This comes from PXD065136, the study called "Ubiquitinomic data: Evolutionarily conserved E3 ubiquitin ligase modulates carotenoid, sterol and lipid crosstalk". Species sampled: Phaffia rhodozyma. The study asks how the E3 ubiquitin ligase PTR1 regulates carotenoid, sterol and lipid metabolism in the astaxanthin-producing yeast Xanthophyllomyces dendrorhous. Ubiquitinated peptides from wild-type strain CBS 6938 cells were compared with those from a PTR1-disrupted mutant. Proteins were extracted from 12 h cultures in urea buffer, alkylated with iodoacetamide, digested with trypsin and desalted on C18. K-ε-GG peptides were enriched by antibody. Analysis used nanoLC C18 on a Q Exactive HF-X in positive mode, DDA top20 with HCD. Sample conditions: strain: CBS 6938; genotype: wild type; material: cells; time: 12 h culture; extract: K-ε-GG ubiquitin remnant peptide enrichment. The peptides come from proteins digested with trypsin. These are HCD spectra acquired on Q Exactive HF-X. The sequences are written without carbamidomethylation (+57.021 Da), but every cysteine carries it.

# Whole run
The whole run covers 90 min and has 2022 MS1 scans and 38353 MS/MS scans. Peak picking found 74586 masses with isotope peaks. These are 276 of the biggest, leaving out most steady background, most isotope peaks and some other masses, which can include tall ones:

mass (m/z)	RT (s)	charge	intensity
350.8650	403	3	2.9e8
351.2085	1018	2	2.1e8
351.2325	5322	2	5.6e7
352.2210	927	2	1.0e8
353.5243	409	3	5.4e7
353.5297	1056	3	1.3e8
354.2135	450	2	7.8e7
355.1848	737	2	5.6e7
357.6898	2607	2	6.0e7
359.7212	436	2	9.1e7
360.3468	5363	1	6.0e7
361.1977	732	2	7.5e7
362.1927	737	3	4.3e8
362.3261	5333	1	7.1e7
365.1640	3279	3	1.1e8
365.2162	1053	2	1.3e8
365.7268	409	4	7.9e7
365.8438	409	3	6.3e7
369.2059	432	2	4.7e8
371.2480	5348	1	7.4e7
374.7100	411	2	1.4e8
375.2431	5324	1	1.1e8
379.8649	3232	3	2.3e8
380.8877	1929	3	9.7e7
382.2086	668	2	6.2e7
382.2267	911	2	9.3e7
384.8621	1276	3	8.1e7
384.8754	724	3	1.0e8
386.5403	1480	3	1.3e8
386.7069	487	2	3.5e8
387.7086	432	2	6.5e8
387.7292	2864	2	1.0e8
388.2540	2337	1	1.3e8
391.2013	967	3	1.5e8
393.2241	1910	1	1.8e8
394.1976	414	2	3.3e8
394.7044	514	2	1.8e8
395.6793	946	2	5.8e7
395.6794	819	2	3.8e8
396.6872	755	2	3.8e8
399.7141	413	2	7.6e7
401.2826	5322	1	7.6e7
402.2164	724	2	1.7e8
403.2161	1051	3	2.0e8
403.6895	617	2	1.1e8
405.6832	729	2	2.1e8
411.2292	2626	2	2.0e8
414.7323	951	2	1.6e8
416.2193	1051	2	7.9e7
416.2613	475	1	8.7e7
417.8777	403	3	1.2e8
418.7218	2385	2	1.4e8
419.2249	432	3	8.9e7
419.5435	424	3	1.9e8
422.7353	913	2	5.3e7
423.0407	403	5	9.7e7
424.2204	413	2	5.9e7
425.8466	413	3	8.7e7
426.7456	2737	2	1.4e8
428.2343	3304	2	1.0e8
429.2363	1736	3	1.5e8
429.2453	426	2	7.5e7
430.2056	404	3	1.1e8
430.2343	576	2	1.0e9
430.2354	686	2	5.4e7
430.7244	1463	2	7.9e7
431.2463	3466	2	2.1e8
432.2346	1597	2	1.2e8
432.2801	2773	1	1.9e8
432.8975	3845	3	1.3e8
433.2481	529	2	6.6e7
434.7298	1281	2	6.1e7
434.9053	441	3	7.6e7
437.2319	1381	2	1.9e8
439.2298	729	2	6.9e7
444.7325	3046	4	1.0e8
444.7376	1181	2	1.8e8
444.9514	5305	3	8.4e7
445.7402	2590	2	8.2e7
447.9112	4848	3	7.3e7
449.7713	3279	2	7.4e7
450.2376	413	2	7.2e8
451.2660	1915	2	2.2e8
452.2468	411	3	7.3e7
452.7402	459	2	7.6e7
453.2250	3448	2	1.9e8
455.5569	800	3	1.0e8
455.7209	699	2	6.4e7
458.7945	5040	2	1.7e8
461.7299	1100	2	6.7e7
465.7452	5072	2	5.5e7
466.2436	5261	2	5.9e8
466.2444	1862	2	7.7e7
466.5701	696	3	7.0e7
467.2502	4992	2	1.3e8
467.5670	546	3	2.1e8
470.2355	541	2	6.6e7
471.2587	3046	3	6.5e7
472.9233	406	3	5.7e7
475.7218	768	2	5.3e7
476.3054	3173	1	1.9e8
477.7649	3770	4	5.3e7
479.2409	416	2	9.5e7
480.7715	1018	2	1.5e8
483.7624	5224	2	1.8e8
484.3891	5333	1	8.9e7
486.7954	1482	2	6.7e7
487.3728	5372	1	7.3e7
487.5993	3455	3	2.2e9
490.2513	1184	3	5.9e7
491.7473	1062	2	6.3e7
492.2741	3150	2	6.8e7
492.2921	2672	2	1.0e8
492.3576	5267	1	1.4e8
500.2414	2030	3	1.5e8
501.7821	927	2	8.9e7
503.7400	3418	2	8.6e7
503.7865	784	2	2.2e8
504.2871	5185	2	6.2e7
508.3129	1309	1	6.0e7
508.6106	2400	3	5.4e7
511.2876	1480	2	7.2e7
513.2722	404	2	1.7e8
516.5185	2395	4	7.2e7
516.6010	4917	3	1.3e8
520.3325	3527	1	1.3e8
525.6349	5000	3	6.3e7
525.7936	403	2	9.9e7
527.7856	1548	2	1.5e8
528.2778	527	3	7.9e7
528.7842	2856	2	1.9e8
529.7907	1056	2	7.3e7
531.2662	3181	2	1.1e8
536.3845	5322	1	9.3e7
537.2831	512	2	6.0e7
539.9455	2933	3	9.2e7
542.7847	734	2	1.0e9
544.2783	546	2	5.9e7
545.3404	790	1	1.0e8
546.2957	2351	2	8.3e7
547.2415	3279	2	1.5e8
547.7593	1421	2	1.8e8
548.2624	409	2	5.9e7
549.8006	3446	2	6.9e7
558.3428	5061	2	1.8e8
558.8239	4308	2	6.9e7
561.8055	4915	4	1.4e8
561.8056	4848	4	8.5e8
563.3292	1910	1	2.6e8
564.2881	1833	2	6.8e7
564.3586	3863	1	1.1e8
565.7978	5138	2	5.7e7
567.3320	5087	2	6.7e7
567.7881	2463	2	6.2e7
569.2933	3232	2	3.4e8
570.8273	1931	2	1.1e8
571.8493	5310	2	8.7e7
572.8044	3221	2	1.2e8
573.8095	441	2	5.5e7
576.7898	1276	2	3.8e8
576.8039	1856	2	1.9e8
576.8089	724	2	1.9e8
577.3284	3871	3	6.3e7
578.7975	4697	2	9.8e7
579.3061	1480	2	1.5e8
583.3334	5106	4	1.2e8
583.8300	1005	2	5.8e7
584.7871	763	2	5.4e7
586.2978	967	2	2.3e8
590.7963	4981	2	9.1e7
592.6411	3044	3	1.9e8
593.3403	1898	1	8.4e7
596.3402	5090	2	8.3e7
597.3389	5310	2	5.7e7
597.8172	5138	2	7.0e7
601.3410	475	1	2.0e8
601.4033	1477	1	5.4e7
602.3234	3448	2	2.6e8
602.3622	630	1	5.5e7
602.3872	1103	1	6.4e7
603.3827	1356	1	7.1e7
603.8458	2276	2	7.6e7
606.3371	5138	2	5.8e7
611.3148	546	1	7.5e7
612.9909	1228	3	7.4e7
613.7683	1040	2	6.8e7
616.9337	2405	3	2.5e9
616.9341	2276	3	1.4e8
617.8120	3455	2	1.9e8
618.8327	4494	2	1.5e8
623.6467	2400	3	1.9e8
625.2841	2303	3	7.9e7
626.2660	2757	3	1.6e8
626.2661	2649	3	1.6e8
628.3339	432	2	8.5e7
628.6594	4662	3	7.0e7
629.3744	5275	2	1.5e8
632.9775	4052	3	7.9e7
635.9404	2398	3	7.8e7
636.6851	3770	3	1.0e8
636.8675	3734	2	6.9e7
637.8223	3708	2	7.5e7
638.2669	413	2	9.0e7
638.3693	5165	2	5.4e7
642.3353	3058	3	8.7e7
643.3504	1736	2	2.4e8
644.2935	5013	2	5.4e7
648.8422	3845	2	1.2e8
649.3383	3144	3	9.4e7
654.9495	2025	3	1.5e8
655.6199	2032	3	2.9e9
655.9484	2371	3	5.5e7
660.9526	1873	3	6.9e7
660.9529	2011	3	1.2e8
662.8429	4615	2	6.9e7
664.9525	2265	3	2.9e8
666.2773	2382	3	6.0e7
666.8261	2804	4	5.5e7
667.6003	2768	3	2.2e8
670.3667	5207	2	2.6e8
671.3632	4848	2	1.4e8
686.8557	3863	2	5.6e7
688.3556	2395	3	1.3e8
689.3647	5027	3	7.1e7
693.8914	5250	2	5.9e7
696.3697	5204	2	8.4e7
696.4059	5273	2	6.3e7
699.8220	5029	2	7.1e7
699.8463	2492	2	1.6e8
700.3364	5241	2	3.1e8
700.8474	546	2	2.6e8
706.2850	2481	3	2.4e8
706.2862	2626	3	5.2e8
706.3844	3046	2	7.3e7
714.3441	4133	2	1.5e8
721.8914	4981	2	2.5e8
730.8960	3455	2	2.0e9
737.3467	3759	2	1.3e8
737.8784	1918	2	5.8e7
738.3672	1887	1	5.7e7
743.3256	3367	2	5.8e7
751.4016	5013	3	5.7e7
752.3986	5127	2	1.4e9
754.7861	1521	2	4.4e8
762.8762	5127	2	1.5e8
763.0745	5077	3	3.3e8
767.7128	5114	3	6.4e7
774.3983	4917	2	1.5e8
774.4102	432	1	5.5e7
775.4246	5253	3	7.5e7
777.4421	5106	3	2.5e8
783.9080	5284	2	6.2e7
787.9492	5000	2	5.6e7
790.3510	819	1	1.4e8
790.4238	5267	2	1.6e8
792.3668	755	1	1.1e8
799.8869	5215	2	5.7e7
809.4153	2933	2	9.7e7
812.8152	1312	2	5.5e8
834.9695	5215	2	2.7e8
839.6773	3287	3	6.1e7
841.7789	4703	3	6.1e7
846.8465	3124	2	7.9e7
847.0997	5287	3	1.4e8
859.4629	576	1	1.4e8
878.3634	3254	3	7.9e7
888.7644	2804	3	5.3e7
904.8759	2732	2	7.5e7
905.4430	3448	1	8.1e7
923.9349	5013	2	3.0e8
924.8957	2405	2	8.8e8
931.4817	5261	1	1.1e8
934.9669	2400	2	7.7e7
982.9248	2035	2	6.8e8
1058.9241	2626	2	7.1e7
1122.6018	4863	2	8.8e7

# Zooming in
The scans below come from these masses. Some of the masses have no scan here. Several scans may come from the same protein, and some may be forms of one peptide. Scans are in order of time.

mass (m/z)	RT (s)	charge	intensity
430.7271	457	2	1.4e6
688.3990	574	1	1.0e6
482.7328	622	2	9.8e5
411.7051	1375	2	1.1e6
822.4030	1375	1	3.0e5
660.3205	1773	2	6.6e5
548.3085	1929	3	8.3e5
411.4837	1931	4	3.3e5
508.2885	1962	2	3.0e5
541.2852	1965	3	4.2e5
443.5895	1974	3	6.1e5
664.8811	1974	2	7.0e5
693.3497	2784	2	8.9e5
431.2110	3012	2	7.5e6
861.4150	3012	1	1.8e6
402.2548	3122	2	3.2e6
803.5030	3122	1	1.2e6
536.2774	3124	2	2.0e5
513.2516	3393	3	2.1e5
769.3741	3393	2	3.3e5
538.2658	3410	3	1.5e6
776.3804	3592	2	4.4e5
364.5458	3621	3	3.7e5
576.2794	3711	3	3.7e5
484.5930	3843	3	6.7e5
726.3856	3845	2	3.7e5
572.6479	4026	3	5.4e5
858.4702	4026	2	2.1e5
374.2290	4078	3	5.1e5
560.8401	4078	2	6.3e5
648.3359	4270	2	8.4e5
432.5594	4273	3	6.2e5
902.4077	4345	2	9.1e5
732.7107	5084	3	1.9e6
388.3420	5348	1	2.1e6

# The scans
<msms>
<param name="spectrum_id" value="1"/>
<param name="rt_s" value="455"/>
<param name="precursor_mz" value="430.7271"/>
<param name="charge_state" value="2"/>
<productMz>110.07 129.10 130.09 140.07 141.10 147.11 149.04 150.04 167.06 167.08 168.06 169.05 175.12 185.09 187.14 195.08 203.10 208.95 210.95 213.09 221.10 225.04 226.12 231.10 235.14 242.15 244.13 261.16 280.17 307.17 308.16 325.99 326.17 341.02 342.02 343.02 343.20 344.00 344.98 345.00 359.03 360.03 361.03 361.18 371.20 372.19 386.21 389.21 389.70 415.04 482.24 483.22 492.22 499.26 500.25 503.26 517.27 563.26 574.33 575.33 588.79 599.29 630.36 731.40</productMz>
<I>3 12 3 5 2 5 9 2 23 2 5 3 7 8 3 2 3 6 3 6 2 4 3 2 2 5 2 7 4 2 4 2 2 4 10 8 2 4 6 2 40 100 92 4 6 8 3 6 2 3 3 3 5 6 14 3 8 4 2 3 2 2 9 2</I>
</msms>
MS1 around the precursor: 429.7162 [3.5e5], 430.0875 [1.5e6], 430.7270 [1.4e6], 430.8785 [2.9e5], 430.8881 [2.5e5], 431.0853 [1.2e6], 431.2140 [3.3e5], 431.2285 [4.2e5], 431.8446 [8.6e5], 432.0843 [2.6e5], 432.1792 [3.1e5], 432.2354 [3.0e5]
Peak labels: y1+ at 147.11 | y2+ at 261.16 | y3+ at 389.21 | y4+ at 517.27 | y5+ at 630.36 | y6+ at 731.40 | b2+ at 231.10 | y1-H2O+ at 129.10 | y1-NH3+ at 130.09 | y2-NH3+ at 244.13 | y3-H2O+ at 371.20 | y3-NH3+ at 372.19 | y4-H2O+ at 499.26 | y4-NH3+ at 500.25 | y5-NH3++ at 307.17 | b2-H2O+ at 213.09 | b3-H2O+ at 326.17 | a2+ at 203.10
Interpretation: ETLQQNK
ID confidence: very high, 99%
Source protein: Heat shock protein 90 (A0A0F7SUB3, Phaffia rhodozyma)

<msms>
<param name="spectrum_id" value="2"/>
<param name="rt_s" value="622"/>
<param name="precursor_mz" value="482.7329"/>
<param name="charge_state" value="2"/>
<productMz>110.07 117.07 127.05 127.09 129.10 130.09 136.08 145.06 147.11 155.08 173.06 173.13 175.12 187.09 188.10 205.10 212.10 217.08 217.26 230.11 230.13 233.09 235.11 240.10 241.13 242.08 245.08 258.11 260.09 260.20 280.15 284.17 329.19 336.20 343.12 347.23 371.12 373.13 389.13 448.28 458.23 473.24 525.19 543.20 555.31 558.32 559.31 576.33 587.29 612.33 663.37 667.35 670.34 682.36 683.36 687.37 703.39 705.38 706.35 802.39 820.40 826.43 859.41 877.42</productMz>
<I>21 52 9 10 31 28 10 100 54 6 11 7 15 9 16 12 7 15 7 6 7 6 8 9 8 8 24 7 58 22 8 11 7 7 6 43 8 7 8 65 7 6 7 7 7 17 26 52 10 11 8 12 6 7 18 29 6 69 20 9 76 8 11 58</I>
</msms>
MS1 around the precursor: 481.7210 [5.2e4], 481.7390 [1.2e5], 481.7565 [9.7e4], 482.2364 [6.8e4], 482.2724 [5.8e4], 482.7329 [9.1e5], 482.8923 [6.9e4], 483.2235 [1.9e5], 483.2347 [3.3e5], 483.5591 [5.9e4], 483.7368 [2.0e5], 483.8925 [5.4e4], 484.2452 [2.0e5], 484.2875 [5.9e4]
Peak labels: y1+ at 147.11 | y2+ at 260.20 | y3+ at 347.23 | y4+ at 448.28 | y5+ at 576.33 | y6+ at 705.38 | y7+ at 820.40 | y8+ at 877.42 | b2+ at 145.06 | b3+ at 260.09 | b4+ at 389.13 | y1-H2O+ at 129.10 | y1-NH3+ at 130.09 | y5-H2O+ at 558.32 | y5-NH3+ at 559.31 | y6-H2O+ at 687.37 | y7-H2O+ at 802.39 | y8-H2O+ at 859.41 | b2-H2O+ at 127.05 | b3-H2O+ at 242.08 | b4-H2O+ at 371.12 | a2+ at 117.07 | internal-GD at 173.06 | internal-QT-H2O at 212.10 | internal-DE-CO at 217.08 | internal-QT at 230.11 | internal-EQ-H2O at 240.10 | internal-DE at 245.08 | internal-EQ at 258.11 | internal-DEQ at 373.13
Interpretation: SGDEQTSLK
ID confidence: very high, 99%
Source protein: Heat shock protein 90 (A0A0F7SUB3, Phaffia rhodozyma)

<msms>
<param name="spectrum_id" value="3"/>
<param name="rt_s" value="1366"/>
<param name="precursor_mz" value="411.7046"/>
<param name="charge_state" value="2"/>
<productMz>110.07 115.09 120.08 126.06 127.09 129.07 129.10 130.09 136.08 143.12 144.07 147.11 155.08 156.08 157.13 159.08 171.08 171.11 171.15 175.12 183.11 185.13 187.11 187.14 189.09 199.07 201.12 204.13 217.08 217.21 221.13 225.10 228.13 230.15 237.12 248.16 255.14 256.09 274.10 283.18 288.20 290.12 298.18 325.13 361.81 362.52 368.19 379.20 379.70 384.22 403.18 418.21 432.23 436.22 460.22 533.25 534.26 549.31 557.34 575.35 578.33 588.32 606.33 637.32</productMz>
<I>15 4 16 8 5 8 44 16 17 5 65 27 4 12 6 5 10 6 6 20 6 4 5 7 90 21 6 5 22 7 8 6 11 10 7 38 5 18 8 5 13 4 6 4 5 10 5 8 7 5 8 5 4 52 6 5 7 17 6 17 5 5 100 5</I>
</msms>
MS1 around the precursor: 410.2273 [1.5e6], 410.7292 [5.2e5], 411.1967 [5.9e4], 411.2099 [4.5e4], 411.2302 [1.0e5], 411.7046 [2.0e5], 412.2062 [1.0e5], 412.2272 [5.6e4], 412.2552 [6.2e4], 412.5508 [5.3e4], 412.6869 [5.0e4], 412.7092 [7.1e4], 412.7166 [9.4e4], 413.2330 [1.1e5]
Peak labels: y1+ at 147.11 | y2+ at 248.16 | y3+ at 379.20 | y4+ at 436.22 | y5+ at 549.31 | y6+ at 606.33 | b2+ at 217.08 | b3+ at 274.10 | y1-H2O+ at 129.10 | y1-NH3+ at 130.09 | y2-H2O+ at 230.15 | y4-H2O+ at 418.21 | y6-H2O+ at 588.32 | b2-H2O+ at 199.07 | b3-H2O+ at 256.09 | a2+ at 189.09 | internal-GL-CO at 143.12 | internal-TG at 159.08 | internal-GL at 171.11 | internal-GLG at 228.13 | internal-GMT at 290.12
Interpretation: DTGLGMTK
ID confidence: very high, 99%
Source protein: Heat shock protein 90 (A0A0F7SUB3, Phaffia rhodozyma)

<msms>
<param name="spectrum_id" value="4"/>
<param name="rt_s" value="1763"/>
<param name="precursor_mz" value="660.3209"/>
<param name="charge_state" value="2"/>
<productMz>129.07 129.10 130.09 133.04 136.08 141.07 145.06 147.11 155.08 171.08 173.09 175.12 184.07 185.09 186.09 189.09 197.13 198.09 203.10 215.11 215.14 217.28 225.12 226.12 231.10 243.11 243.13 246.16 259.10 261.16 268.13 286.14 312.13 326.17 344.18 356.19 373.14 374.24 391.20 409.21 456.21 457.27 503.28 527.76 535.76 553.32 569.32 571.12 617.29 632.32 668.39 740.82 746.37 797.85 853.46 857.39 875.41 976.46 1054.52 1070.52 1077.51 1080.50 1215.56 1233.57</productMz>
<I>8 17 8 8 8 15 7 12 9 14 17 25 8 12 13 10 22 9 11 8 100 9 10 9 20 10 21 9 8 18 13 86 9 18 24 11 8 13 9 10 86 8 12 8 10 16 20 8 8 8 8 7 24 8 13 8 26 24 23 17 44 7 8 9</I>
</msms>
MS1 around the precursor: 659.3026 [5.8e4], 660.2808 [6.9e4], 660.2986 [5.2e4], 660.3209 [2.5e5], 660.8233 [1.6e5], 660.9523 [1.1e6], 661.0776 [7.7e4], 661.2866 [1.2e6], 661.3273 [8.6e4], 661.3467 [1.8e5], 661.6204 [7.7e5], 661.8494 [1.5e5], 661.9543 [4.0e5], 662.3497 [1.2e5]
Peak labels: y1+ at 147.11 | y2+ at 261.16 | y3+ at 374.24 | y4+ at 503.28 | y5+ at 632.32 | y6+ at 746.37 | y7+ at 875.41 | y8+ at 976.46 | y9+ at 1077.51 | b2+ at 243.13 | b3+ at 344.18 | y1-H2O+ at 129.10 | y1-NH3+ at 130.09 | y7-H2O+ at 857.39 | b2-H2O+ at 225.12 | b3-H2O+ at 326.17 | a2+ at 215.14 | internal-ENE at 373.14
Interpretation: EITTENEELNK
ID confidence: very high, 99%
Source protein: Heat shock protein 90 (A0A0F7SUB3, Phaffia rhodozyma)

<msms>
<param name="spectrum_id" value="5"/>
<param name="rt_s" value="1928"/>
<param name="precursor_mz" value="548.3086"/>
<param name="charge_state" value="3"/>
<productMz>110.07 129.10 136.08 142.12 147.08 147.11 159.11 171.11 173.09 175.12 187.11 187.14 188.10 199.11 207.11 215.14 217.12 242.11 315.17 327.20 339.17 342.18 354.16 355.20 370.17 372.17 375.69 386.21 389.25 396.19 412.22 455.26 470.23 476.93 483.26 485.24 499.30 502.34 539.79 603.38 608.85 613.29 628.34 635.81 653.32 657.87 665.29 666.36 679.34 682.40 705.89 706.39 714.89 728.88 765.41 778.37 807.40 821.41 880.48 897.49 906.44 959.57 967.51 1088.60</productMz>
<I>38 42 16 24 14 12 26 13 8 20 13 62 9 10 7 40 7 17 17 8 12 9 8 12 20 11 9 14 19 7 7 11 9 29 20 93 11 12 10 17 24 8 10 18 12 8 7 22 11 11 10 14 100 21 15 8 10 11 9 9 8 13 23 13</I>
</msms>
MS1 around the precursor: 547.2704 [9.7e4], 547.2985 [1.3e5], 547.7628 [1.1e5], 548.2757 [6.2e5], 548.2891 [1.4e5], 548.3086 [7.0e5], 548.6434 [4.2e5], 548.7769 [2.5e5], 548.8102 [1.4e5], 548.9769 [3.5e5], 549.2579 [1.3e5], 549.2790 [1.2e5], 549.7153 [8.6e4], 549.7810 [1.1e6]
Peak labels: y1+ at 175.12 | y3+ at 389.25 | y4+ at 502.34 | y5+ at 603.38 | y7+ at 959.57 | y8+ at 1088.60 | y9++ at 608.85 | y10++ at 666.36 | y11++ at 714.89 | y11+++ at 476.93 | b2+ at 215.14 | y11-H2O++ at 705.89 | y11-NH3++ at 706.39 | a2+ at 187.14 | internal-PDKE at 470.23
Interpretation: ITPDKENK(+114.04)TLTIR
ID confidence: very high, 99%
Source protein: Heat shock protein 90 (A0A0F7SUB3, Phaffia rhodozyma)

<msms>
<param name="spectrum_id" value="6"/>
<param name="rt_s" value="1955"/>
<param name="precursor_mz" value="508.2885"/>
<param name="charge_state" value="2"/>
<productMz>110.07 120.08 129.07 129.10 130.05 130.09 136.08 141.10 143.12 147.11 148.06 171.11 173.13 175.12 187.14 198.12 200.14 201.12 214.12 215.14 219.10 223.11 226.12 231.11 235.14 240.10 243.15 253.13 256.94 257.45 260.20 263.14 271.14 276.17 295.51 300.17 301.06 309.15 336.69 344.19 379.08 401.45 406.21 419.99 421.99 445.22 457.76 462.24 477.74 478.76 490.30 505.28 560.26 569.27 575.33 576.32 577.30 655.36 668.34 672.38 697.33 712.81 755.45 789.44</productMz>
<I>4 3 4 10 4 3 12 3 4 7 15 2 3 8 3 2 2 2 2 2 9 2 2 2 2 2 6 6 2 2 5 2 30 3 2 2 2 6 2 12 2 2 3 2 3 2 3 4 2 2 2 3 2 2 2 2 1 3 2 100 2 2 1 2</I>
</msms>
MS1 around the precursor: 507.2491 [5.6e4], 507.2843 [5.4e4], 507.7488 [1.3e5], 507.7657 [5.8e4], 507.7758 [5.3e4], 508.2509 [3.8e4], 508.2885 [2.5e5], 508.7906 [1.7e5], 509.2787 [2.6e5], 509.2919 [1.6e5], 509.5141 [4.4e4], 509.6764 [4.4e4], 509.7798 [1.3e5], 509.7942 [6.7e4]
Peak labels: y1+ at 175.12 | y2+ at 276.17 | y3+ at 462.24 | y4+ at 575.33 | y5+ at 672.38 | y5++ at 336.69 | y6++ at 457.76 | b2+ at 344.19 | y3-NH3+ at 445.22 | y5-NH3+ at 655.36
Interpretation: TK(+114.04)PLWTR
ID confidence: very high, 99%
Source protein: Heat shock protein 90 (A0A0F7SUB3, Phaffia rhodozyma)

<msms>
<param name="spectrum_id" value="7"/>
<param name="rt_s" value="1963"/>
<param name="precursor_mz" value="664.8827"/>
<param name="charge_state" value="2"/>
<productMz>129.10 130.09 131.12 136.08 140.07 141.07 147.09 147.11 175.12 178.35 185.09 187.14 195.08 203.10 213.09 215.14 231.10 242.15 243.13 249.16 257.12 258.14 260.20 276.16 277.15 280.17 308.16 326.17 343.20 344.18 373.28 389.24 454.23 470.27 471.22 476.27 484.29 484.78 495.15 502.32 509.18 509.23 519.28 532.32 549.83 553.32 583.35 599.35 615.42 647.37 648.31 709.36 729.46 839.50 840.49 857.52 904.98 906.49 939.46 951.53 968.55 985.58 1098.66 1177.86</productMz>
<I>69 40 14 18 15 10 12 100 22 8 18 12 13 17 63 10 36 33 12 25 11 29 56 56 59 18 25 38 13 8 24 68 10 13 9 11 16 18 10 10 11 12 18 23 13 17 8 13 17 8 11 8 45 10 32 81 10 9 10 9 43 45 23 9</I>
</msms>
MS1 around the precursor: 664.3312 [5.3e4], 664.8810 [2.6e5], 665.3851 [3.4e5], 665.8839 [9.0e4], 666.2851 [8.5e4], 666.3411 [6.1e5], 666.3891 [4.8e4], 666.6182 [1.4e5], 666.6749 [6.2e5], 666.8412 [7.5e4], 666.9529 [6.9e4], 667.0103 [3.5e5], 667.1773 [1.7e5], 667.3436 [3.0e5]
Compared with scan 1, this peptide measures about 468.31 Da heavier. The peaks in common include that scan's b2+ and y1+. Moved by the same mass: that scan's y2+ to 729.46 (y5+ here), y3+ to 857.52 (y6+ here), y4+ to 985.58 (y7+ here), y5+ to 1098.66 (y8+ here).
Peak labels: y1+ at 147.11 | y2+ at 260.20 | y3+ at 373.28 | y4+ at 615.42 | y5+ at 729.46 | y6+ at 857.52 | y7+ at 985.58 | y8+ at 1098.66 | y8++ at 549.83 | b2+ at 231.10 | b3+ at 344.18 | y1-H2O+ at 129.10 | y1-NH3+ at 130.09 | y6-NH3+ at 840.49 | y7-NH3+ at 968.55 | y7-NH3++ at 484.78 | b2-H2O+ at 213.09 | b3-H2O+ at 326.17 | b4-H2O+ at 454.23 | a2+ at 203.10 | internal-TL-CO at 187.14 | internal-TL at 215.14 | internal-LQ at 242.15 | internal-QQ at 257.12 | internal-TLQ at 343.20 | internal-NK(+114.04)I at 470.27 | internal-NK(+114.04)IL at 583.35
Interpretation: ETLQQNK(+114.04)ILK
ID confidence: very high, 99%
Source protein: Heat shock protein 90 (A0A0F7SUB3, Phaffia rhodozyma)

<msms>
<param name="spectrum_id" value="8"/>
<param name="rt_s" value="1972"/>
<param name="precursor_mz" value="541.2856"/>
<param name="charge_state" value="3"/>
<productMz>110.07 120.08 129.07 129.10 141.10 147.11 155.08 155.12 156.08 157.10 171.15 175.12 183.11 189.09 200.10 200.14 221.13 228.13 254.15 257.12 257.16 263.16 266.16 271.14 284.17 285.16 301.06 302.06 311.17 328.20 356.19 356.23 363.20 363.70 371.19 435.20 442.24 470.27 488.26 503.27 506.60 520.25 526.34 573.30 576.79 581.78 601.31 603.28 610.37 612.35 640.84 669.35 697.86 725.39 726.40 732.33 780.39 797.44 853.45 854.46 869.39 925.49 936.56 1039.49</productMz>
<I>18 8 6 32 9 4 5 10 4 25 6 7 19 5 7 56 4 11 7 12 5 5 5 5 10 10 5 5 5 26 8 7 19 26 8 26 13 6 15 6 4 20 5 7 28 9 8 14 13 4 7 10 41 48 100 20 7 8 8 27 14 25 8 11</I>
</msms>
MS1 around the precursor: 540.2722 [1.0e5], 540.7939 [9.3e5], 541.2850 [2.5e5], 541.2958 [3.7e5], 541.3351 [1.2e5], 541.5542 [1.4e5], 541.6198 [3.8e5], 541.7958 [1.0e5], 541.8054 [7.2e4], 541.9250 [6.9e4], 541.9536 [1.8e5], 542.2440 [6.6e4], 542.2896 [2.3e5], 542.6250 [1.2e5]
Peak labels: y1+ at 175.12 | y4+ at 488.26 | y5+ at 603.28 | y6+ at 732.33 | y7+ at 869.39 | y7++ at 435.20 | y9+ at 1039.49 | y9++ at 520.25 | y10++ at 576.79 | y11++ at 697.86 | y12+++ at 503.27 | b2+ at 228.13 | b3+ at 470.27 | a2+ at 200.14 | internal-IK(+114.04)LG at 526.34 | imm(H) at 110.07
Interpretation: NIK(+114.04)LGIHEDAQNR
ID confidence: very high, 99%
Source protein: Heat shock protein 90 (A0A0F7SUB3, Phaffia rhodozyma)

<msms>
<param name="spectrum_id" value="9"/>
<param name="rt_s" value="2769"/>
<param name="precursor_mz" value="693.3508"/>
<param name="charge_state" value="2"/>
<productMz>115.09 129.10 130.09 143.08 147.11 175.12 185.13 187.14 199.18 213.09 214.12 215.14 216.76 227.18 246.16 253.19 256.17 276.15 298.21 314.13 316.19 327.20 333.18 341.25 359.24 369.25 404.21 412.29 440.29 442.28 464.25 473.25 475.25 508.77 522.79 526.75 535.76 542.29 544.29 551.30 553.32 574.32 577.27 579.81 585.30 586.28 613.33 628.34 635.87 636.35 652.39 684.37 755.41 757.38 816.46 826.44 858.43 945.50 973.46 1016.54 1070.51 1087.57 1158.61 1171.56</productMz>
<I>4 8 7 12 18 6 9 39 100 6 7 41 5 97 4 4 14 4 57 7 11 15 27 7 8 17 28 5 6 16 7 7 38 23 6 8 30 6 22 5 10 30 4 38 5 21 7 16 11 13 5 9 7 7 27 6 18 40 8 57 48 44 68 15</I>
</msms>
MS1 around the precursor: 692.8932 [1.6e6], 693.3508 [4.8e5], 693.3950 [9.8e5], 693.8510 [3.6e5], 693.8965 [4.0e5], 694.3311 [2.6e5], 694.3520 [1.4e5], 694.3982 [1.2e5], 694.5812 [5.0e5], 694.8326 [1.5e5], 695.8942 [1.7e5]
Peak labels: y1+ at 175.12 | y4+ at 442.28 | y6+ at 628.34 | y7+ at 757.38 | y8+ at 858.43 | y9+ at 973.46 | y10+ at 1070.51 | y10++ at 535.76 | y11+ at 1171.56 | y11++ at 586.28 | b2+ at 215.14 | b3+ at 316.19 | y10-H2O++ at 526.75 | y11-H2O++ at 577.27 | a2+ at 187.14 | internal-TPD at 314.13
Interpretation: TITPDTEGEPLGR
ID confidence: very high, 99%
Source protein: Heat shock protein 90 (A0A0F7SUB3, Phaffia rhodozyma)

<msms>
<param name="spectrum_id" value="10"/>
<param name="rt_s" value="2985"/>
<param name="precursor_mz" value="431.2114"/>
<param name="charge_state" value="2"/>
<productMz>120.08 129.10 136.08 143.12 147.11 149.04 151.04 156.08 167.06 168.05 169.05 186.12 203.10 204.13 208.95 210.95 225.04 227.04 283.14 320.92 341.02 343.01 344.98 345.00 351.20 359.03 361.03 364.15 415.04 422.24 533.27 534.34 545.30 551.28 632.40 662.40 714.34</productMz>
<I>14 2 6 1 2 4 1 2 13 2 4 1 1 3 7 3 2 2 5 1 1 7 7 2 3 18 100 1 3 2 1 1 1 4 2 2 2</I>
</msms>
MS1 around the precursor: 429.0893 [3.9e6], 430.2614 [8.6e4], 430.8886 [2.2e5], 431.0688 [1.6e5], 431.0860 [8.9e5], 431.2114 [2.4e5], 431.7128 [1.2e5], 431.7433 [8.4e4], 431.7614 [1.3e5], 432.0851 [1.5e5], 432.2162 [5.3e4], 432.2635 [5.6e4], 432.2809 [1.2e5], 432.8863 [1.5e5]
Peak labels: y1+ at 147.11 | y2+ at 204.13 | y3+ at 351.20 | y4+ at 422.24 | y5+ at 551.28 | y6+ at 714.34 | y1-H2O+ at 129.10 | y2-H2O+ at 186.12 | y5-H2O+ at 533.27 | a2+ at 283.14 | imm(F) at 120.08 | imm(Y) at 136.08
Interpretation: FYEAFGK
ID confidence: very high, 99%
Source protein: Heat shock protein 90 (A0A0F7SUB3, Phaffia rhodozyma)

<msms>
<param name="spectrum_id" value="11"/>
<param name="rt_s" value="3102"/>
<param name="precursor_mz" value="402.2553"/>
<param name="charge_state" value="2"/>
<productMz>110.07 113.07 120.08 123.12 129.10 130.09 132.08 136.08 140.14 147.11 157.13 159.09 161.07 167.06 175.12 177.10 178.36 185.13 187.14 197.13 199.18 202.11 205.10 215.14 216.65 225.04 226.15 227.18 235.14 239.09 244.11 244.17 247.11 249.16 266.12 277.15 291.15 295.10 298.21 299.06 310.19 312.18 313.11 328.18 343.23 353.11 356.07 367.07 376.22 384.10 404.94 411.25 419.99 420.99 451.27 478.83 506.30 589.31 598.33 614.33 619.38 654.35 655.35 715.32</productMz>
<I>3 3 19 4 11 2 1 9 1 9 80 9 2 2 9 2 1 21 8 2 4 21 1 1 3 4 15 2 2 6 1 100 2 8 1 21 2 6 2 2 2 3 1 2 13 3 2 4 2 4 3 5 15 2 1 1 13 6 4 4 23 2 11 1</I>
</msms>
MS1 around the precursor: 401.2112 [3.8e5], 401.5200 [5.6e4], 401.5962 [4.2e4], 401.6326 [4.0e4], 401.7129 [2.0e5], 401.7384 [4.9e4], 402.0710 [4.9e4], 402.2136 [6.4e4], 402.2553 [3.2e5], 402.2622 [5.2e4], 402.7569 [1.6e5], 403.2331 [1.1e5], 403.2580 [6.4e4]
Peak labels: y1+ at 147.11 | y2+ at 244.17 | y3+ at 343.23 | y4+ at 506.30 | y5+ at 619.38 | y5++ at 310.19 | b2+ at 185.13 | b3+ at 298.21 | y1-H2O+ at 129.10 | y1-NH3+ at 130.09 | y2-H2O+ at 226.15 | a2+ at 157.13 | internal-VP at 197.13 | internal-II-CO at 199.18 | internal-II at 227.18 | internal-IY-CO at 249.16 | internal-IY at 277.15 | internal-IYV at 376.22 | imm(Y) at 136.08
Interpretation: AIIYVPK
ID confidence: high, 95%
Source protein: Heat shock protein 90 (A0A0F7SUB3, Phaffia rhodozyma)

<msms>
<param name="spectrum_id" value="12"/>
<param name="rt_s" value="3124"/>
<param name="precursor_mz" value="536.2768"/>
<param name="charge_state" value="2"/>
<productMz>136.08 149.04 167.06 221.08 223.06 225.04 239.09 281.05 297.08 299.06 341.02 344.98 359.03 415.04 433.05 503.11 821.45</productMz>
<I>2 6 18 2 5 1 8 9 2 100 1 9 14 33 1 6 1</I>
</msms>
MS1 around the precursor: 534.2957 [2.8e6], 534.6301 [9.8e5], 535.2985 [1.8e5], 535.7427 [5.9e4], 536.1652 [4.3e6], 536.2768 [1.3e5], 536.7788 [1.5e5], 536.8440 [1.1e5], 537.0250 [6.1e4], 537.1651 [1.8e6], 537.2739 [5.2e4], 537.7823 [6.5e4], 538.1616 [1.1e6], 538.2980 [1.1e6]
Peak labels: y7+ at 821.45 | imm(Y) at 136.08
Interpretation: YSAYLVAER
ID confidence: low, 60%
Source protein: Heat shock protein 90 (A0A0F7SUB3, Phaffia rhodozyma), if the peptide is right

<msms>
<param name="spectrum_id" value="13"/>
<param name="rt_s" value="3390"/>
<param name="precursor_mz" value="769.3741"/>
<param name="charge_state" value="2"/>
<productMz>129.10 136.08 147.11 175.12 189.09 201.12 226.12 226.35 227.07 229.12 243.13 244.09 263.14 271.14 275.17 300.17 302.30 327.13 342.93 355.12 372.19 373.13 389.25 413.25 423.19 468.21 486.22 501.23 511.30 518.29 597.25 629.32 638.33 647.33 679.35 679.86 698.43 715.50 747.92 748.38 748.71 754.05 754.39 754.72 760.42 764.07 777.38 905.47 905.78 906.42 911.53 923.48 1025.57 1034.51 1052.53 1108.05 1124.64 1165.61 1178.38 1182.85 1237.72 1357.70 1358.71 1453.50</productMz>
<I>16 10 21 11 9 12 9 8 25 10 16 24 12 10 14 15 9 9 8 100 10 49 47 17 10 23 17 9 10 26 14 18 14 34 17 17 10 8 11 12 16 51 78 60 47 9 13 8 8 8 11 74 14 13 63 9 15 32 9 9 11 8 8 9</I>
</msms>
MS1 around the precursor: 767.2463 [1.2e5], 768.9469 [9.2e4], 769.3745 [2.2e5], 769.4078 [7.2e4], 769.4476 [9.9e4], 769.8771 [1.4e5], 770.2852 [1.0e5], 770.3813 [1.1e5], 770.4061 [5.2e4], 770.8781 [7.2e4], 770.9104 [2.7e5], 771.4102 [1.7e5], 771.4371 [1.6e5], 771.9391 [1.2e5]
Peak labels: y1+ at 147.11 | y2+ at 389.25 | y3+ at 518.29 | y4+ at 647.33 | y5+ at 760.42 | y6+ at 923.48 | y7+ at 1052.53 | y8+ at 1165.61 | b3+ at 373.13 | b4+ at 486.22 | y1-H2O+ at 129.10 | y4-H2O+ at 629.32 | y6-H2O+ at 905.47 | y7-H2O+ at 1034.51 | y9-H2O++ at 638.33 | b2-H2O+ at 227.07 | b3-H2O+ at 355.12 | b4-H2O+ at 468.21 | b5-H2O+ at 597.25 | internal-LE at 243.13 | internal-DQ at 244.09 | internal-EK(+114.04) at 372.19 | internal-EEK(+114.04) at 501.23 | imm(Y) at 136.08
Interpretation: EDQLEYLEEK(+114.04)K
ID confidence: very high, 99%
Source protein: Heat shock protein 90 (A0A0F7SUB3, Phaffia rhodozyma)

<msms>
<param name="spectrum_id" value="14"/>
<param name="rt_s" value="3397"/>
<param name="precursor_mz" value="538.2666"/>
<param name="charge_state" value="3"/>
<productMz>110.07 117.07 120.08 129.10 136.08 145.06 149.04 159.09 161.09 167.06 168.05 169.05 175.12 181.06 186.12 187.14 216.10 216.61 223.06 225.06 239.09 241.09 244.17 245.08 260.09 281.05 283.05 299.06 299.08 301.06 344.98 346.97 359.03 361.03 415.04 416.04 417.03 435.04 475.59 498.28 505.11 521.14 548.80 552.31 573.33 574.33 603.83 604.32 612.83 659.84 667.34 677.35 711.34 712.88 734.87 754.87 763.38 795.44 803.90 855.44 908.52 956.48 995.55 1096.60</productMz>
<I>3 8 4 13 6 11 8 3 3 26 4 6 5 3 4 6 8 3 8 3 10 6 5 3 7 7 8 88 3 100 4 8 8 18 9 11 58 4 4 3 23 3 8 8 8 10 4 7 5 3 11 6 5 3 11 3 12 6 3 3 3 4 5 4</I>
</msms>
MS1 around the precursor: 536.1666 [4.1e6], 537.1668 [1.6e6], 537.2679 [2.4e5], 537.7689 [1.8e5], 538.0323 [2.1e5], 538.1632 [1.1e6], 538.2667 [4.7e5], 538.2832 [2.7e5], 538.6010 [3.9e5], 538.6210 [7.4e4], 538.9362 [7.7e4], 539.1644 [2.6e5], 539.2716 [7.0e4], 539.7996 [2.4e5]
Relative to scan 2, the neutral mass is about 648.33 Da heavier. Shared peaks include that scan's b2+ and b3+. Moved by the same mass: that scan's y1+ to 795.44 (y6+ here), y2+ to 908.52 (y7+ here), y3+ to 995.55 (y8+ here), y4+ to 1096.60 (y9+ here).
Peak labels: y1+ at 175.12 | y4+ at 552.31 | y5+ at 667.34 | y6+ at 795.44 | y7+ at 908.52 | y8+ at 995.55 | y8++ at 498.28 | y9+ at 1096.60 | y9++ at 548.80 | y10++ at 612.83 | y11++ at 677.35 | y12++ at 734.87 | y13++ at 763.38 | b2+ at 145.06 | b3+ at 260.09 | y3-H2O++ at 186.12 | y10-H2O++ at 603.83 | y10-NH3++ at 604.32 | y13-NH3++ at 754.87 | a2+ at 117.07 | imm(Y) at 136.08
Interpretation: SGDEQTSLKDYITR
ID confidence: very high, 99%
Source protein: Heat shock protein 90 (A0A0F7SUB3, Phaffia rhodozyma)

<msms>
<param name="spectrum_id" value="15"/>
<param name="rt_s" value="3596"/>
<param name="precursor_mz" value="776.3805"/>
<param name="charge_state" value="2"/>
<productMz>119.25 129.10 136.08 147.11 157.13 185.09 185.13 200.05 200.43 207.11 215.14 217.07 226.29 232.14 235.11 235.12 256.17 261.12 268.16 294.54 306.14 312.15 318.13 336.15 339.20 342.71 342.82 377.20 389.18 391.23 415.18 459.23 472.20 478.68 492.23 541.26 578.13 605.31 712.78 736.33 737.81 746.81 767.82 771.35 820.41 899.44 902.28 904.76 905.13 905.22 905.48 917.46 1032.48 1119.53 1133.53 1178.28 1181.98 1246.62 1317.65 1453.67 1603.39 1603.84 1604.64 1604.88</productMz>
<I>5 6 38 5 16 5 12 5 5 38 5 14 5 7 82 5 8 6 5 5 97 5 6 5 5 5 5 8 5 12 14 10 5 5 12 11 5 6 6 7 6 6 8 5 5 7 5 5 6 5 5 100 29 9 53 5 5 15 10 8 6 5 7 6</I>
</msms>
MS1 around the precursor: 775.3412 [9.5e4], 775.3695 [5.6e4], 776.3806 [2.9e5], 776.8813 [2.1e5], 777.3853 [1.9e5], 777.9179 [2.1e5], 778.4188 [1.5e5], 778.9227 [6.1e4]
Peak labels: y1+ at 147.11 | y3+ at 377.20 | y4+ at 492.23 | y5+ at 605.31 | y7+ at 820.41 | y8+ at 917.46 | y8++ at 459.23 | y9+ at 1032.48 | y10+ at 1133.53 | y11+ at 1246.62 | y12+ at 1317.65 | b2+ at 235.11 | b3+ at 306.14 | y1-H2O+ at 129.10 | y8-H2O+ at 899.44 | a2+ at 207.11 | internal-AL-CO at 157.13 | internal-PS at 185.09 | internal-AL at 185.13 | internal-LT at 215.14 | internal-AAL at 256.17 | internal-PSQLD at 541.26 | imm(Y) at 136.08
Interpretation: YAALTDPSQLDTEK
ID confidence: very high, 99%
Source protein: Heat shock protein 90 (A0A0F7SUB3, Phaffia rhodozyma)

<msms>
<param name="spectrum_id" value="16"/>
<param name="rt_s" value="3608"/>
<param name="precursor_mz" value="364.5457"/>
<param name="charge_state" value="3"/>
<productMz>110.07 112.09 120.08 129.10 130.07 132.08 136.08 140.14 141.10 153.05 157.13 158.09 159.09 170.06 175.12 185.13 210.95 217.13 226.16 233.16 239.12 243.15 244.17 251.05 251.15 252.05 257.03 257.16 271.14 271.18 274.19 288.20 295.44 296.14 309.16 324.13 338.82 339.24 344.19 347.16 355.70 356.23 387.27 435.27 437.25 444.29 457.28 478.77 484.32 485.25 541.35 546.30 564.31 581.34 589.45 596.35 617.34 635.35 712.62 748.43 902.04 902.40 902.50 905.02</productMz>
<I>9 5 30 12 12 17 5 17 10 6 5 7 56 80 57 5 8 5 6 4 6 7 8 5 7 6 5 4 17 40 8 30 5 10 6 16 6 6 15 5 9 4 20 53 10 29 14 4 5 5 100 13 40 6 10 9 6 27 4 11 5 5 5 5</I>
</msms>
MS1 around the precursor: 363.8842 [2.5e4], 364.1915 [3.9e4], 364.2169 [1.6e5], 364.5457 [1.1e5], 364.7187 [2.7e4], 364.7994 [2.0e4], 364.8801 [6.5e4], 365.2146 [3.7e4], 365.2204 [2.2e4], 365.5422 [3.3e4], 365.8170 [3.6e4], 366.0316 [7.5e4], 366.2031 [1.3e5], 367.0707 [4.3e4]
Peak labels: y1+ at 175.12 | y2+ at 288.20 | y3+ at 435.27 | y4+ at 564.31 | y5+ at 635.35 | y6+ at 748.43 | b2+ at 344.19 | b3+ at 457.28 | y1-NH3+ at 158.09 | y2-NH3+ at 271.18 | y4-H2O+ at 546.30 | y5-H2O+ at 617.34 | imm(R-NH3) at 112.09 | imm(F) at 120.08
Interpretation: TK(+114.04)LAEFLR
ID confidence: very high, 99%
Source protein: Heat shock protein 90 (A0A0F7SUB3, Phaffia rhodozyma)

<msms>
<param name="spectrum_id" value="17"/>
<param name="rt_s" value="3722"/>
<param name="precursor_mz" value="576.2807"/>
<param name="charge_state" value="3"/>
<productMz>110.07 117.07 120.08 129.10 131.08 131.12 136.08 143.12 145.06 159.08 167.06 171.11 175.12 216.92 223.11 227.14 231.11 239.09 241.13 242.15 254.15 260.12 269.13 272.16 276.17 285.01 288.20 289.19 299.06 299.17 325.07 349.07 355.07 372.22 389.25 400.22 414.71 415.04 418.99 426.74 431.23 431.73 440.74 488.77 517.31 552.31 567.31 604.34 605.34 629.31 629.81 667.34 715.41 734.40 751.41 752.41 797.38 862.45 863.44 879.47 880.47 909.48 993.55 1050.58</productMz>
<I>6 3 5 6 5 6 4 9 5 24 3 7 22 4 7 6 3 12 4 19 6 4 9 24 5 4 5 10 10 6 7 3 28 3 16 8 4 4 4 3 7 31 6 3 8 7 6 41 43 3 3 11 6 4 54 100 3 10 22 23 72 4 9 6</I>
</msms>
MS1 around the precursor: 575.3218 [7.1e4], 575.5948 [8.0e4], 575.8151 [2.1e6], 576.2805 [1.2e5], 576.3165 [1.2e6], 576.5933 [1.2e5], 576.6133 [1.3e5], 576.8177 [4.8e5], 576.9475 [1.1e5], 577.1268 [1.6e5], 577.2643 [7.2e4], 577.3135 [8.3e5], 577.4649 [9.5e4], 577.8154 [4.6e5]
Compared with scan 14, this peptide measures about 114.04 Da heavier. The peaks in common include scan 14's b2+, y1+, y4+ and y5+. Shifted by that mass: that scan's y6+ to 909.48.
Peak labels: y1+ at 175.12 | y2+ at 276.17 | y3+ at 389.25 | y4+ at 552.31 | y5+ at 667.34 | y6+ at 909.48 | b2+ at 145.06 | y3-NH3+ at 372.22 | a2+ at 117.07 | imm(Y) at 136.08
Interpretation: SGDEQTSLK(+114.04)DYITR
ID confidence: high, 90%
Source protein: Heat shock protein 90 (A0A0F7SUB3, Phaffia rhodozyma)
Probable second peptide in the scan: TGLQFSQTLR/2 at m/z 575.81, with b2+ at 159.08 | b3+ at 272.16 | y2+ at 288.20 | b4+ at 400.22 | y4+ at 517.31 | y5+ at 604.34 | y6+ at 751.41 | y7+ at 879.47

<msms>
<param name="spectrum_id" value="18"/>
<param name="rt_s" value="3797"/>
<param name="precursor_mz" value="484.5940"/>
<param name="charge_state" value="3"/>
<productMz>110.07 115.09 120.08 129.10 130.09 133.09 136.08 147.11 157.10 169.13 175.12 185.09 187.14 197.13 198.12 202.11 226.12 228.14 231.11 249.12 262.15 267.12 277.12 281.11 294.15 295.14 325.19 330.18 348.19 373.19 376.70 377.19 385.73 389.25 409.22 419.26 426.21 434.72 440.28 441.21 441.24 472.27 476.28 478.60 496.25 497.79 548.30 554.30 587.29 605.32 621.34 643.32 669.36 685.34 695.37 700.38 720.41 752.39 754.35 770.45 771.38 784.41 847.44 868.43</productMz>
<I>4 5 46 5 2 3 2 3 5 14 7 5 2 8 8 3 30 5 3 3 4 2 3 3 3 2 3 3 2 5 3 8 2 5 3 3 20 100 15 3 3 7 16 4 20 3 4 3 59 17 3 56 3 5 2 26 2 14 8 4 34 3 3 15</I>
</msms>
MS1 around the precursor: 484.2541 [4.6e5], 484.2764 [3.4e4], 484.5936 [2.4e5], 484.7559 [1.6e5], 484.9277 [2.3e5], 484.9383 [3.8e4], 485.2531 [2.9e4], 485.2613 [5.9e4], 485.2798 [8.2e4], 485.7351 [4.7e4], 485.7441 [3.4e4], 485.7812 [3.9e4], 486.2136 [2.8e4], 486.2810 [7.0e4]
Peak labels: y1+ at 147.11 | y2+ at 389.25 | y3+ at 476.28 | y4+ at 605.32 | y5+ at 752.39 | y5++ at 376.70 | b2+ at 228.14 | b4+ at 472.27 | b5+ at 587.29 | b5++ at 294.15 | b6+ at 700.38 | b7+ at 847.44 | y1-H2O+ at 129.10 | y1-NH3+ at 130.09 | imm(F) at 120.08
Interpretation: RAPFDLFESK(+114.04)K
ID confidence: very high, 99%
Source protein: Heat shock protein 90 (A0A0F7SUB3, Phaffia rhodozyma)
Probable second peptide in the scan: VPQFSFSR/2 at m/z 484.25, with y1+ at 175.12 | b2+ at 197.13 | y2+ at 262.15 | b3+ at 325.19 | y3+ at 409.22 | y4+ at 496.25 | y5+ at 643.32 | y6+ at 771.38 | y7+ at 868.43

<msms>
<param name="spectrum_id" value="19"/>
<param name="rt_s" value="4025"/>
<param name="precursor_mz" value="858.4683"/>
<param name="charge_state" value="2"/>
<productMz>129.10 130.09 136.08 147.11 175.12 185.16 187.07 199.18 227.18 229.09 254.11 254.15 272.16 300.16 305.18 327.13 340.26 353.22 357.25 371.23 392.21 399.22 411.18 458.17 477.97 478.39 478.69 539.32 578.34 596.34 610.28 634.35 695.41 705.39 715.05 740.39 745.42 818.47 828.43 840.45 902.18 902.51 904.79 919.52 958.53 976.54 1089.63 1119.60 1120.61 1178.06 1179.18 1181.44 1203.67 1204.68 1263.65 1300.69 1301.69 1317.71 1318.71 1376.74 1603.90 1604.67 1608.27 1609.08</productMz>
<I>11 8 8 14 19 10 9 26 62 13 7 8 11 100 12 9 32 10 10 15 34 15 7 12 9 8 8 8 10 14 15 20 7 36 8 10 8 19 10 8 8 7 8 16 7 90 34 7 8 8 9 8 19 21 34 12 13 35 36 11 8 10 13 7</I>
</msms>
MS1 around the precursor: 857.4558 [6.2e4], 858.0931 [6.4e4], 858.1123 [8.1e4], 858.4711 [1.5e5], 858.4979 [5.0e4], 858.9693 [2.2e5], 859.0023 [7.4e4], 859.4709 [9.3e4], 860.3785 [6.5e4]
Peak labels: y1+ at 147.11 | y3+ at 305.18 | y4+ at 392.21 | y5+ at 634.35 | y6+ at 705.39 | y7+ at 818.47 | y8+ at 919.52 | y9+ at 976.54 | y10+ at 1089.63 | y11+ at 1203.67 | y12+ at 1317.71 | b2+ at 187.07 | b3+ at 300.16 | b4+ at 399.22 | b7+ at 740.39 | y1-H2O+ at 129.10 | y1-NH3+ at 130.09 | y9-H2O+ at 958.53 | y12-NH3+ at 1300.69 | b6-NH3+ at 610.28 | a3+ at 272.16 | a4+ at 371.23 | internal-NN at 229.09 | y11+ isotope at 1204.68 | y12+ isotope at 1318.71
Interpretation: ADLVNNLGTIAK(+114.04)SGTK
ID confidence: very high, 99%
Source protein: Heat shock protein 90 (A0A0F7SUB3, Phaffia rhodozyma)

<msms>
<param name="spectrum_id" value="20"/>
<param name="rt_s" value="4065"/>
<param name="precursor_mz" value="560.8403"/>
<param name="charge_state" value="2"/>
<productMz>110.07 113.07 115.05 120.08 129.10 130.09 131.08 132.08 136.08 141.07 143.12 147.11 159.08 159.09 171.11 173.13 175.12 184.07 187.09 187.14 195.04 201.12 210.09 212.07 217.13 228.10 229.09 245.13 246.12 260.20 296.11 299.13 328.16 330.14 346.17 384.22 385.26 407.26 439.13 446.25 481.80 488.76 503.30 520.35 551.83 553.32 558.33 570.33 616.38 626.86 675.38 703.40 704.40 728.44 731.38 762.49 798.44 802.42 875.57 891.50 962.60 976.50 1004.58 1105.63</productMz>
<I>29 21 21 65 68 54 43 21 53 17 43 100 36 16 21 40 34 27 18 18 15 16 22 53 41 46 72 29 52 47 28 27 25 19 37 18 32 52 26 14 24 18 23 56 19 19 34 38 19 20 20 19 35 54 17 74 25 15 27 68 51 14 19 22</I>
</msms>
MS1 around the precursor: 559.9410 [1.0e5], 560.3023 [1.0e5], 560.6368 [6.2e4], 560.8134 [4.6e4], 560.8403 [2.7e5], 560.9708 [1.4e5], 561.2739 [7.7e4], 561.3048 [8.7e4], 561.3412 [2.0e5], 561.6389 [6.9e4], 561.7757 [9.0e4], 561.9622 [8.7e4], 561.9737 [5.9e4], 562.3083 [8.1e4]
Peak labels: y1+ at 147.11 | y2+ at 260.20 | y3+ at 407.26 | y4+ at 520.35 | y5+ at 762.49 | y6+ at 875.57 | y7+ at 962.60 | y7++ at 481.80 | b2+ at 159.08 | y1-H2O+ at 129.10 | y1-NH3+ at 130.09 | b2-H2O+ at 141.07 | b3-H2O+ at 228.10 | a2+ at 131.08 | precursor-H2O++ at 551.83 | internal-K(+114.04)LF at 503.30 | internal-LK(+114.04)LF at 616.38 | imm(F) at 120.08
Interpretation: GTSLK(+114.04)LFLK
ID confidence: very high, 99%
Source protein: Heat shock protein 90 (A0A0F7SUB3, Phaffia rhodozyma)
Probable second peptide in the scan: NNTPFTIYGTGKPLR/3 at m/z 560.30, with y1+ at 175.12 | b2+ at 229.09 | b3+ at 330.14 | y3+ at 385.26 | y7+ at 728.44 | y8+ at 891.50 | y9+ at 1004.58 | y10+ at 1105.63

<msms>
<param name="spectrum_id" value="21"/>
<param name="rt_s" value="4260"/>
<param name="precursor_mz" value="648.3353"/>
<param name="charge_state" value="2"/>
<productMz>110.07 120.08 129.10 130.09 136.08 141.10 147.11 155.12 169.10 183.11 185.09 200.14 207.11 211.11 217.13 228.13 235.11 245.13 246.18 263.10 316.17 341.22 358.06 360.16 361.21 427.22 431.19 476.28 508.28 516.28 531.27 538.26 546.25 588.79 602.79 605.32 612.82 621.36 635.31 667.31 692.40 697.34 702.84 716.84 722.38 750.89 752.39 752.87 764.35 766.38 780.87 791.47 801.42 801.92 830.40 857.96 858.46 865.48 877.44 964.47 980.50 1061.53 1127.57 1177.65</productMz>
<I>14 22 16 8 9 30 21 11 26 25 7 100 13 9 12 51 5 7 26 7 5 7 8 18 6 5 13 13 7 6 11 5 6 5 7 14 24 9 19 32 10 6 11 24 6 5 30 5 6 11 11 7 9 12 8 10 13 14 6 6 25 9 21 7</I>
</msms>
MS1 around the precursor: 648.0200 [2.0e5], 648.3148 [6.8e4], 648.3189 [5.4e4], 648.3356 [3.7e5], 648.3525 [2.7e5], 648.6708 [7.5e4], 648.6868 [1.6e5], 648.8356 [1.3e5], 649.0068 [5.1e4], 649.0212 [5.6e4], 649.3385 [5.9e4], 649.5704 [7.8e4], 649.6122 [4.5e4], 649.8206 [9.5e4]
Compared with scan 18, this peptide measures about 156.10 Da lighter. The peaks in common include scan 18's y1+, y3+, y4+ and y5+. Shifted by that mass: scan 18's b4+ to 316.17 (b3+ here), b5+ to 431.19 (b4+ here).
Peak labels: y1+ at 147.11 | y3+ at 476.28 | y4+ at 605.32 | y5+ at 752.39 | y6+ at 865.48 | y7+ at 980.50 | y8+ at 1127.57 | y9++ at 612.82 | b2+ at 169.10 | b3+ at 316.17 | b4+ at 431.19 | y1-H2O+ at 129.10 | y1-NH3+ at 130.09 | a2+ at 141.10 | internal-PFD at 360.16 | imm(F) at 120.08
Interpretation: APFDLFESK(+114.04)K
ID confidence: very high, 99%
Source protein: Heat shock protein 90 (A0A0F7SUB3, Phaffia rhodozyma)

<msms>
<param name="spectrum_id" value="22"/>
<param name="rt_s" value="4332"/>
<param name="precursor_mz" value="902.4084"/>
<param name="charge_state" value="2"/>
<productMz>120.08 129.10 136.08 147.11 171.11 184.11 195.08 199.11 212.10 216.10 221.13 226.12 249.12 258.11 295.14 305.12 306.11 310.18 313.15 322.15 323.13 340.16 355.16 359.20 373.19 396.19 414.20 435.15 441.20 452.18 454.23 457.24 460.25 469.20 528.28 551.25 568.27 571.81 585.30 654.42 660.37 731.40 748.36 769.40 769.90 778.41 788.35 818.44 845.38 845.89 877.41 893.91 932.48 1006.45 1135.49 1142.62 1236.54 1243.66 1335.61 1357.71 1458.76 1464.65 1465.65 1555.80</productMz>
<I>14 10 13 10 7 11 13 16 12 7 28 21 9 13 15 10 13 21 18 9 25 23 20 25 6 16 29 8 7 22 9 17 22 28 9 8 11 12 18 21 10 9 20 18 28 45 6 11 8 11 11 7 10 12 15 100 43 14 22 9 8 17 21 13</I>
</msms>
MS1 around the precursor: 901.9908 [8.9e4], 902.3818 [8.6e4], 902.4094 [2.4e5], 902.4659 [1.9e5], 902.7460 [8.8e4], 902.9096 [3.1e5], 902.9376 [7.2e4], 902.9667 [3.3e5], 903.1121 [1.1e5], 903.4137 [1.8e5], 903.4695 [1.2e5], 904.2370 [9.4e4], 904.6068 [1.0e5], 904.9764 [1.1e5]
Peak labels: y1+ at 147.11 | y2+ at 310.18 | y3+ at 457.24 | y4+ at 528.28 | y5+ at 585.30 | y6+ at 748.36 | y7+ at 877.41 | y8+ at 1006.45 | y9+ at 1135.49 | y10+ at 1236.54 | y11+ at 1335.61 | y12+ at 1464.65 | y14++ at 845.38 | b2+ at 212.10 | b3+ at 340.16 | b4+ at 469.20 | b5+ at 568.27 | y1-H2O+ at 129.10 | y13-NH3++ at 788.35 | b2-NH3+ at 195.08 | b3-H2O+ at 322.15 | b3-NH3+ at 323.13 | b4-NH3+ at 452.18 | b5-NH3+ at 551.25 | a2+ at 184.11 | internal-PQE at 355.16 | internal-PQEV at 454.23 | imm(F) at 120.08 | imm(Y) at 136.08 | y14++ isotope at 845.89 | y12+ isotope at 1465.65
Interpretation: NPQEVTEEEYGAFYK
ID confidence: very high, 99%
Source protein: Heat shock protein 90 (A0A0F7SUB3, Phaffia rhodozyma)

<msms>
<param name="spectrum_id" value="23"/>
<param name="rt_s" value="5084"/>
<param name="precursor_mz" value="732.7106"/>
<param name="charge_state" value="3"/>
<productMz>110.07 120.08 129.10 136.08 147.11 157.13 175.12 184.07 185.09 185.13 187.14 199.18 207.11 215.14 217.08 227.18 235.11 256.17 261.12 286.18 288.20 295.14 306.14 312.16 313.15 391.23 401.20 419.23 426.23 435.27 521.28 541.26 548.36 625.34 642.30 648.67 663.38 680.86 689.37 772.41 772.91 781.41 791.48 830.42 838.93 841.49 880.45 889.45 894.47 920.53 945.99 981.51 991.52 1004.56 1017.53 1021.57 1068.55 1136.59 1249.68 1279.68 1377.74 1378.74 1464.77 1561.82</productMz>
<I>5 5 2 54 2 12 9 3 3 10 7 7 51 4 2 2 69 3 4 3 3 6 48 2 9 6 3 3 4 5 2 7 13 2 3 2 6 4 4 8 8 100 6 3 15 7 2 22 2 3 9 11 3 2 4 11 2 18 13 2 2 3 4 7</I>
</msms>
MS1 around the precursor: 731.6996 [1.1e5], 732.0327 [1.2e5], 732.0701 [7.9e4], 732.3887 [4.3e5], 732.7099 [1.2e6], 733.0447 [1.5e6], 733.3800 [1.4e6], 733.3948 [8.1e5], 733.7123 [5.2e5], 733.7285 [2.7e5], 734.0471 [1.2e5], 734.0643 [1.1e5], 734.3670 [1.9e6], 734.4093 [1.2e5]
Relative to scan 15, this peptide measures about 644.36 Da heavier. Recurring here: scan 15's b2+ and b3+. Shifted by that mass: that scan's y1+ to 791.48 (y6+ here), y3+ to 1021.57 (y8+ here), y4+ to 1136.59 (y9+ here), y5+ to 1249.68 (y10+ here), y7+ to 1464.77 (y12+ here).
Peak labels: y1+ at 175.12 | y2+ at 288.20 | y3+ at 435.27 | y4+ at 548.36 | y5+ at 663.38 | y6+ at 791.48 | y8+ at 1021.57 | y9+ at 1136.59 | y10+ at 1249.68 | y10++ at 625.34 | y11+ at 1377.74 | y11++ at 689.37 | y12+ at 1464.77 | y13+ at 1561.82 | y13++ at 781.41 | y14++ at 838.93 | y15++ at 889.45 | y16++ at 945.99 | y17++ at 981.51 | b2+ at 235.11 | b3+ at 306.14 | b4+ at 419.23 | y11-NH3++ at 680.86 | y13-H2O++ at 772.41 | y13-NH3++ at 772.91 | y14-NH3++ at 830.42 | y15-H2O++ at 880.45 | a2+ at 207.11 | a4+ at 391.23 | internal-AL-CO at 157.13 | internal-PS at 185.09 | internal-AL at 185.13 | internal-LT-CO at 187.14 | internal-LT at 215.14 | internal-TD at 217.08 | internal-AAL at 256.17 | internal-ALT at 286.18 | internal-PSQ-H2O at 295.14 | internal-PSQ at 313.15 | internal-ALTD at 401.20 | internal-PSQL at 426.23 | internal-PSQLD at 541.26 | imm(F) at 120.08 | imm(Y) at 136.08 | y11+ isotope at 1378.74
Interpretation: YAALTDPSQLDTEKDLFIR
ID confidence: very high, 99%
Source protein: Heat shock protein 90 (A0A0F7SUB3, Phaffia rhodozyma)

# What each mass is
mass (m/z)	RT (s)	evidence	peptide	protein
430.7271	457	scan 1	ETLQQNK	Heat shock protein 90 (A0A0F7SUB3)
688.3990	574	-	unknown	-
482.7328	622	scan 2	SGDEQTSLK	Heat shock protein 90 (A0A0F7SUB3)
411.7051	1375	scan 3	DTGLGMTK	Heat shock protein 90 (A0A0F7SUB3)
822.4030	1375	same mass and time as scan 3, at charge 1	DTGLGMTK	Heat shock protein 90 (A0A0F7SUB3)
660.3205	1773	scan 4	EITTENEELNK	Heat shock protein 90 (A0A0F7SUB3)
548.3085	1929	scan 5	ITPDKENK(+114.04)TLTIR	Heat shock protein 90 (A0A0F7SUB3)
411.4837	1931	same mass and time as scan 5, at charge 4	ITPDKENK(+114.04)TLTIR	Heat shock protein 90 (A0A0F7SUB3)
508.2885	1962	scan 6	TK(+114.04)PLWTR	Heat shock protein 90 (A0A0F7SUB3)
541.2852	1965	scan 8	NIK(+114.04)LGIHEDAQNR	Heat shock protein 90 (A0A0F7SUB3)
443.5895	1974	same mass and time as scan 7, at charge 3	ETLQQNK(+114.04)ILK	Heat shock protein 90 (A0A0F7SUB3)
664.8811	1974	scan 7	ETLQQNK(+114.04)ILK	Heat shock protein 90 (A0A0F7SUB3)
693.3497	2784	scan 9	TITPDTEGEPLGR	Heat shock protein 90 (A0A0F7SUB3)
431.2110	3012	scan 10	FYEAFGK	Heat shock protein 90 (A0A0F7SUB3)
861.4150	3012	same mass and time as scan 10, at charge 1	FYEAFGK	Heat shock protein 90 (A0A0F7SUB3)
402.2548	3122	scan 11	AIIYVPK	Heat shock protein 90 (A0A0F7SUB3)
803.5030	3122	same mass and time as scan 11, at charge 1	AIIYVPK	Heat shock protein 90 (A0A0F7SUB3)
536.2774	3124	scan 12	YSAYLVAER (uncertain)	Heat shock protein 90 (A0A0F7SUB3), if the peptide is right
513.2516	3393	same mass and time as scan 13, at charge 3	EDQLEYLEEK(+114.04)K	Heat shock protein 90 (A0A0F7SUB3)
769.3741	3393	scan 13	EDQLEYLEEK(+114.04)K	Heat shock protein 90 (A0A0F7SUB3)
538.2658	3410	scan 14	SGDEQTSLKDYITR	Heat shock protein 90 (A0A0F7SUB3)
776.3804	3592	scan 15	YAALTDPSQLDTEK	Heat shock protein 90 (A0A0F7SUB3)
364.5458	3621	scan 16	TK(+114.04)LAEFLR	Heat shock protein 90 (A0A0F7SUB3)
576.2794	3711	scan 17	SGDEQTSLK(+114.04)DYITR	Heat shock protein 90 (A0A0F7SUB3)
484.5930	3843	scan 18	RAPFDLFESK(+114.04)K	Heat shock protein 90 (A0A0F7SUB3)
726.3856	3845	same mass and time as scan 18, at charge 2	RAPFDLFESK(+114.04)K	Heat shock protein 90 (A0A0F7SUB3)
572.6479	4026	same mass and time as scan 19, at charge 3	ADLVNNLGTIAK(+114.04)SGTK	Heat shock protein 90 (A0A0F7SUB3)
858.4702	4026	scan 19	ADLVNNLGTIAK(+114.04)SGTK	Heat shock protein 90 (A0A0F7SUB3)
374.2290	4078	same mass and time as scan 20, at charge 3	GTSLK(+114.04)LFLK	Heat shock protein 90 (A0A0F7SUB3)
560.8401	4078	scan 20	GTSLK(+114.04)LFLK	Heat shock protein 90 (A0A0F7SUB3)
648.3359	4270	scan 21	APFDLFESK(+114.04)K	Heat shock protein 90 (A0A0F7SUB3)
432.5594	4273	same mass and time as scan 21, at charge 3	APFDLFESK(+114.04)K	Heat shock protein 90 (A0A0F7SUB3)
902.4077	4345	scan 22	NPQEVTEEEYGAFYK	Heat shock protein 90 (A0A0F7SUB3)
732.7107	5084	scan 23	YAALTDPSQLDTEKDLFIR	Heat shock protein 90 (A0A0F7SUB3)
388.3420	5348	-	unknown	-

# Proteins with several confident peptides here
- Scans 1, 2, 3, 4, 5, 6, 7, 8, 9, 10, 11, 13, 14, 15, 16, 17, 18, 19, 20, 21, 22 and 23: 21 peptides of Heat shock protein 90 (A0A0F7SUB3, Phaffia rhodozyma). These scans cover residues 48-103, 158-190, 228-260, 285-302, 347-356, 383-410 and 416-429 of its 672 residues. Scan 12 may belong here too.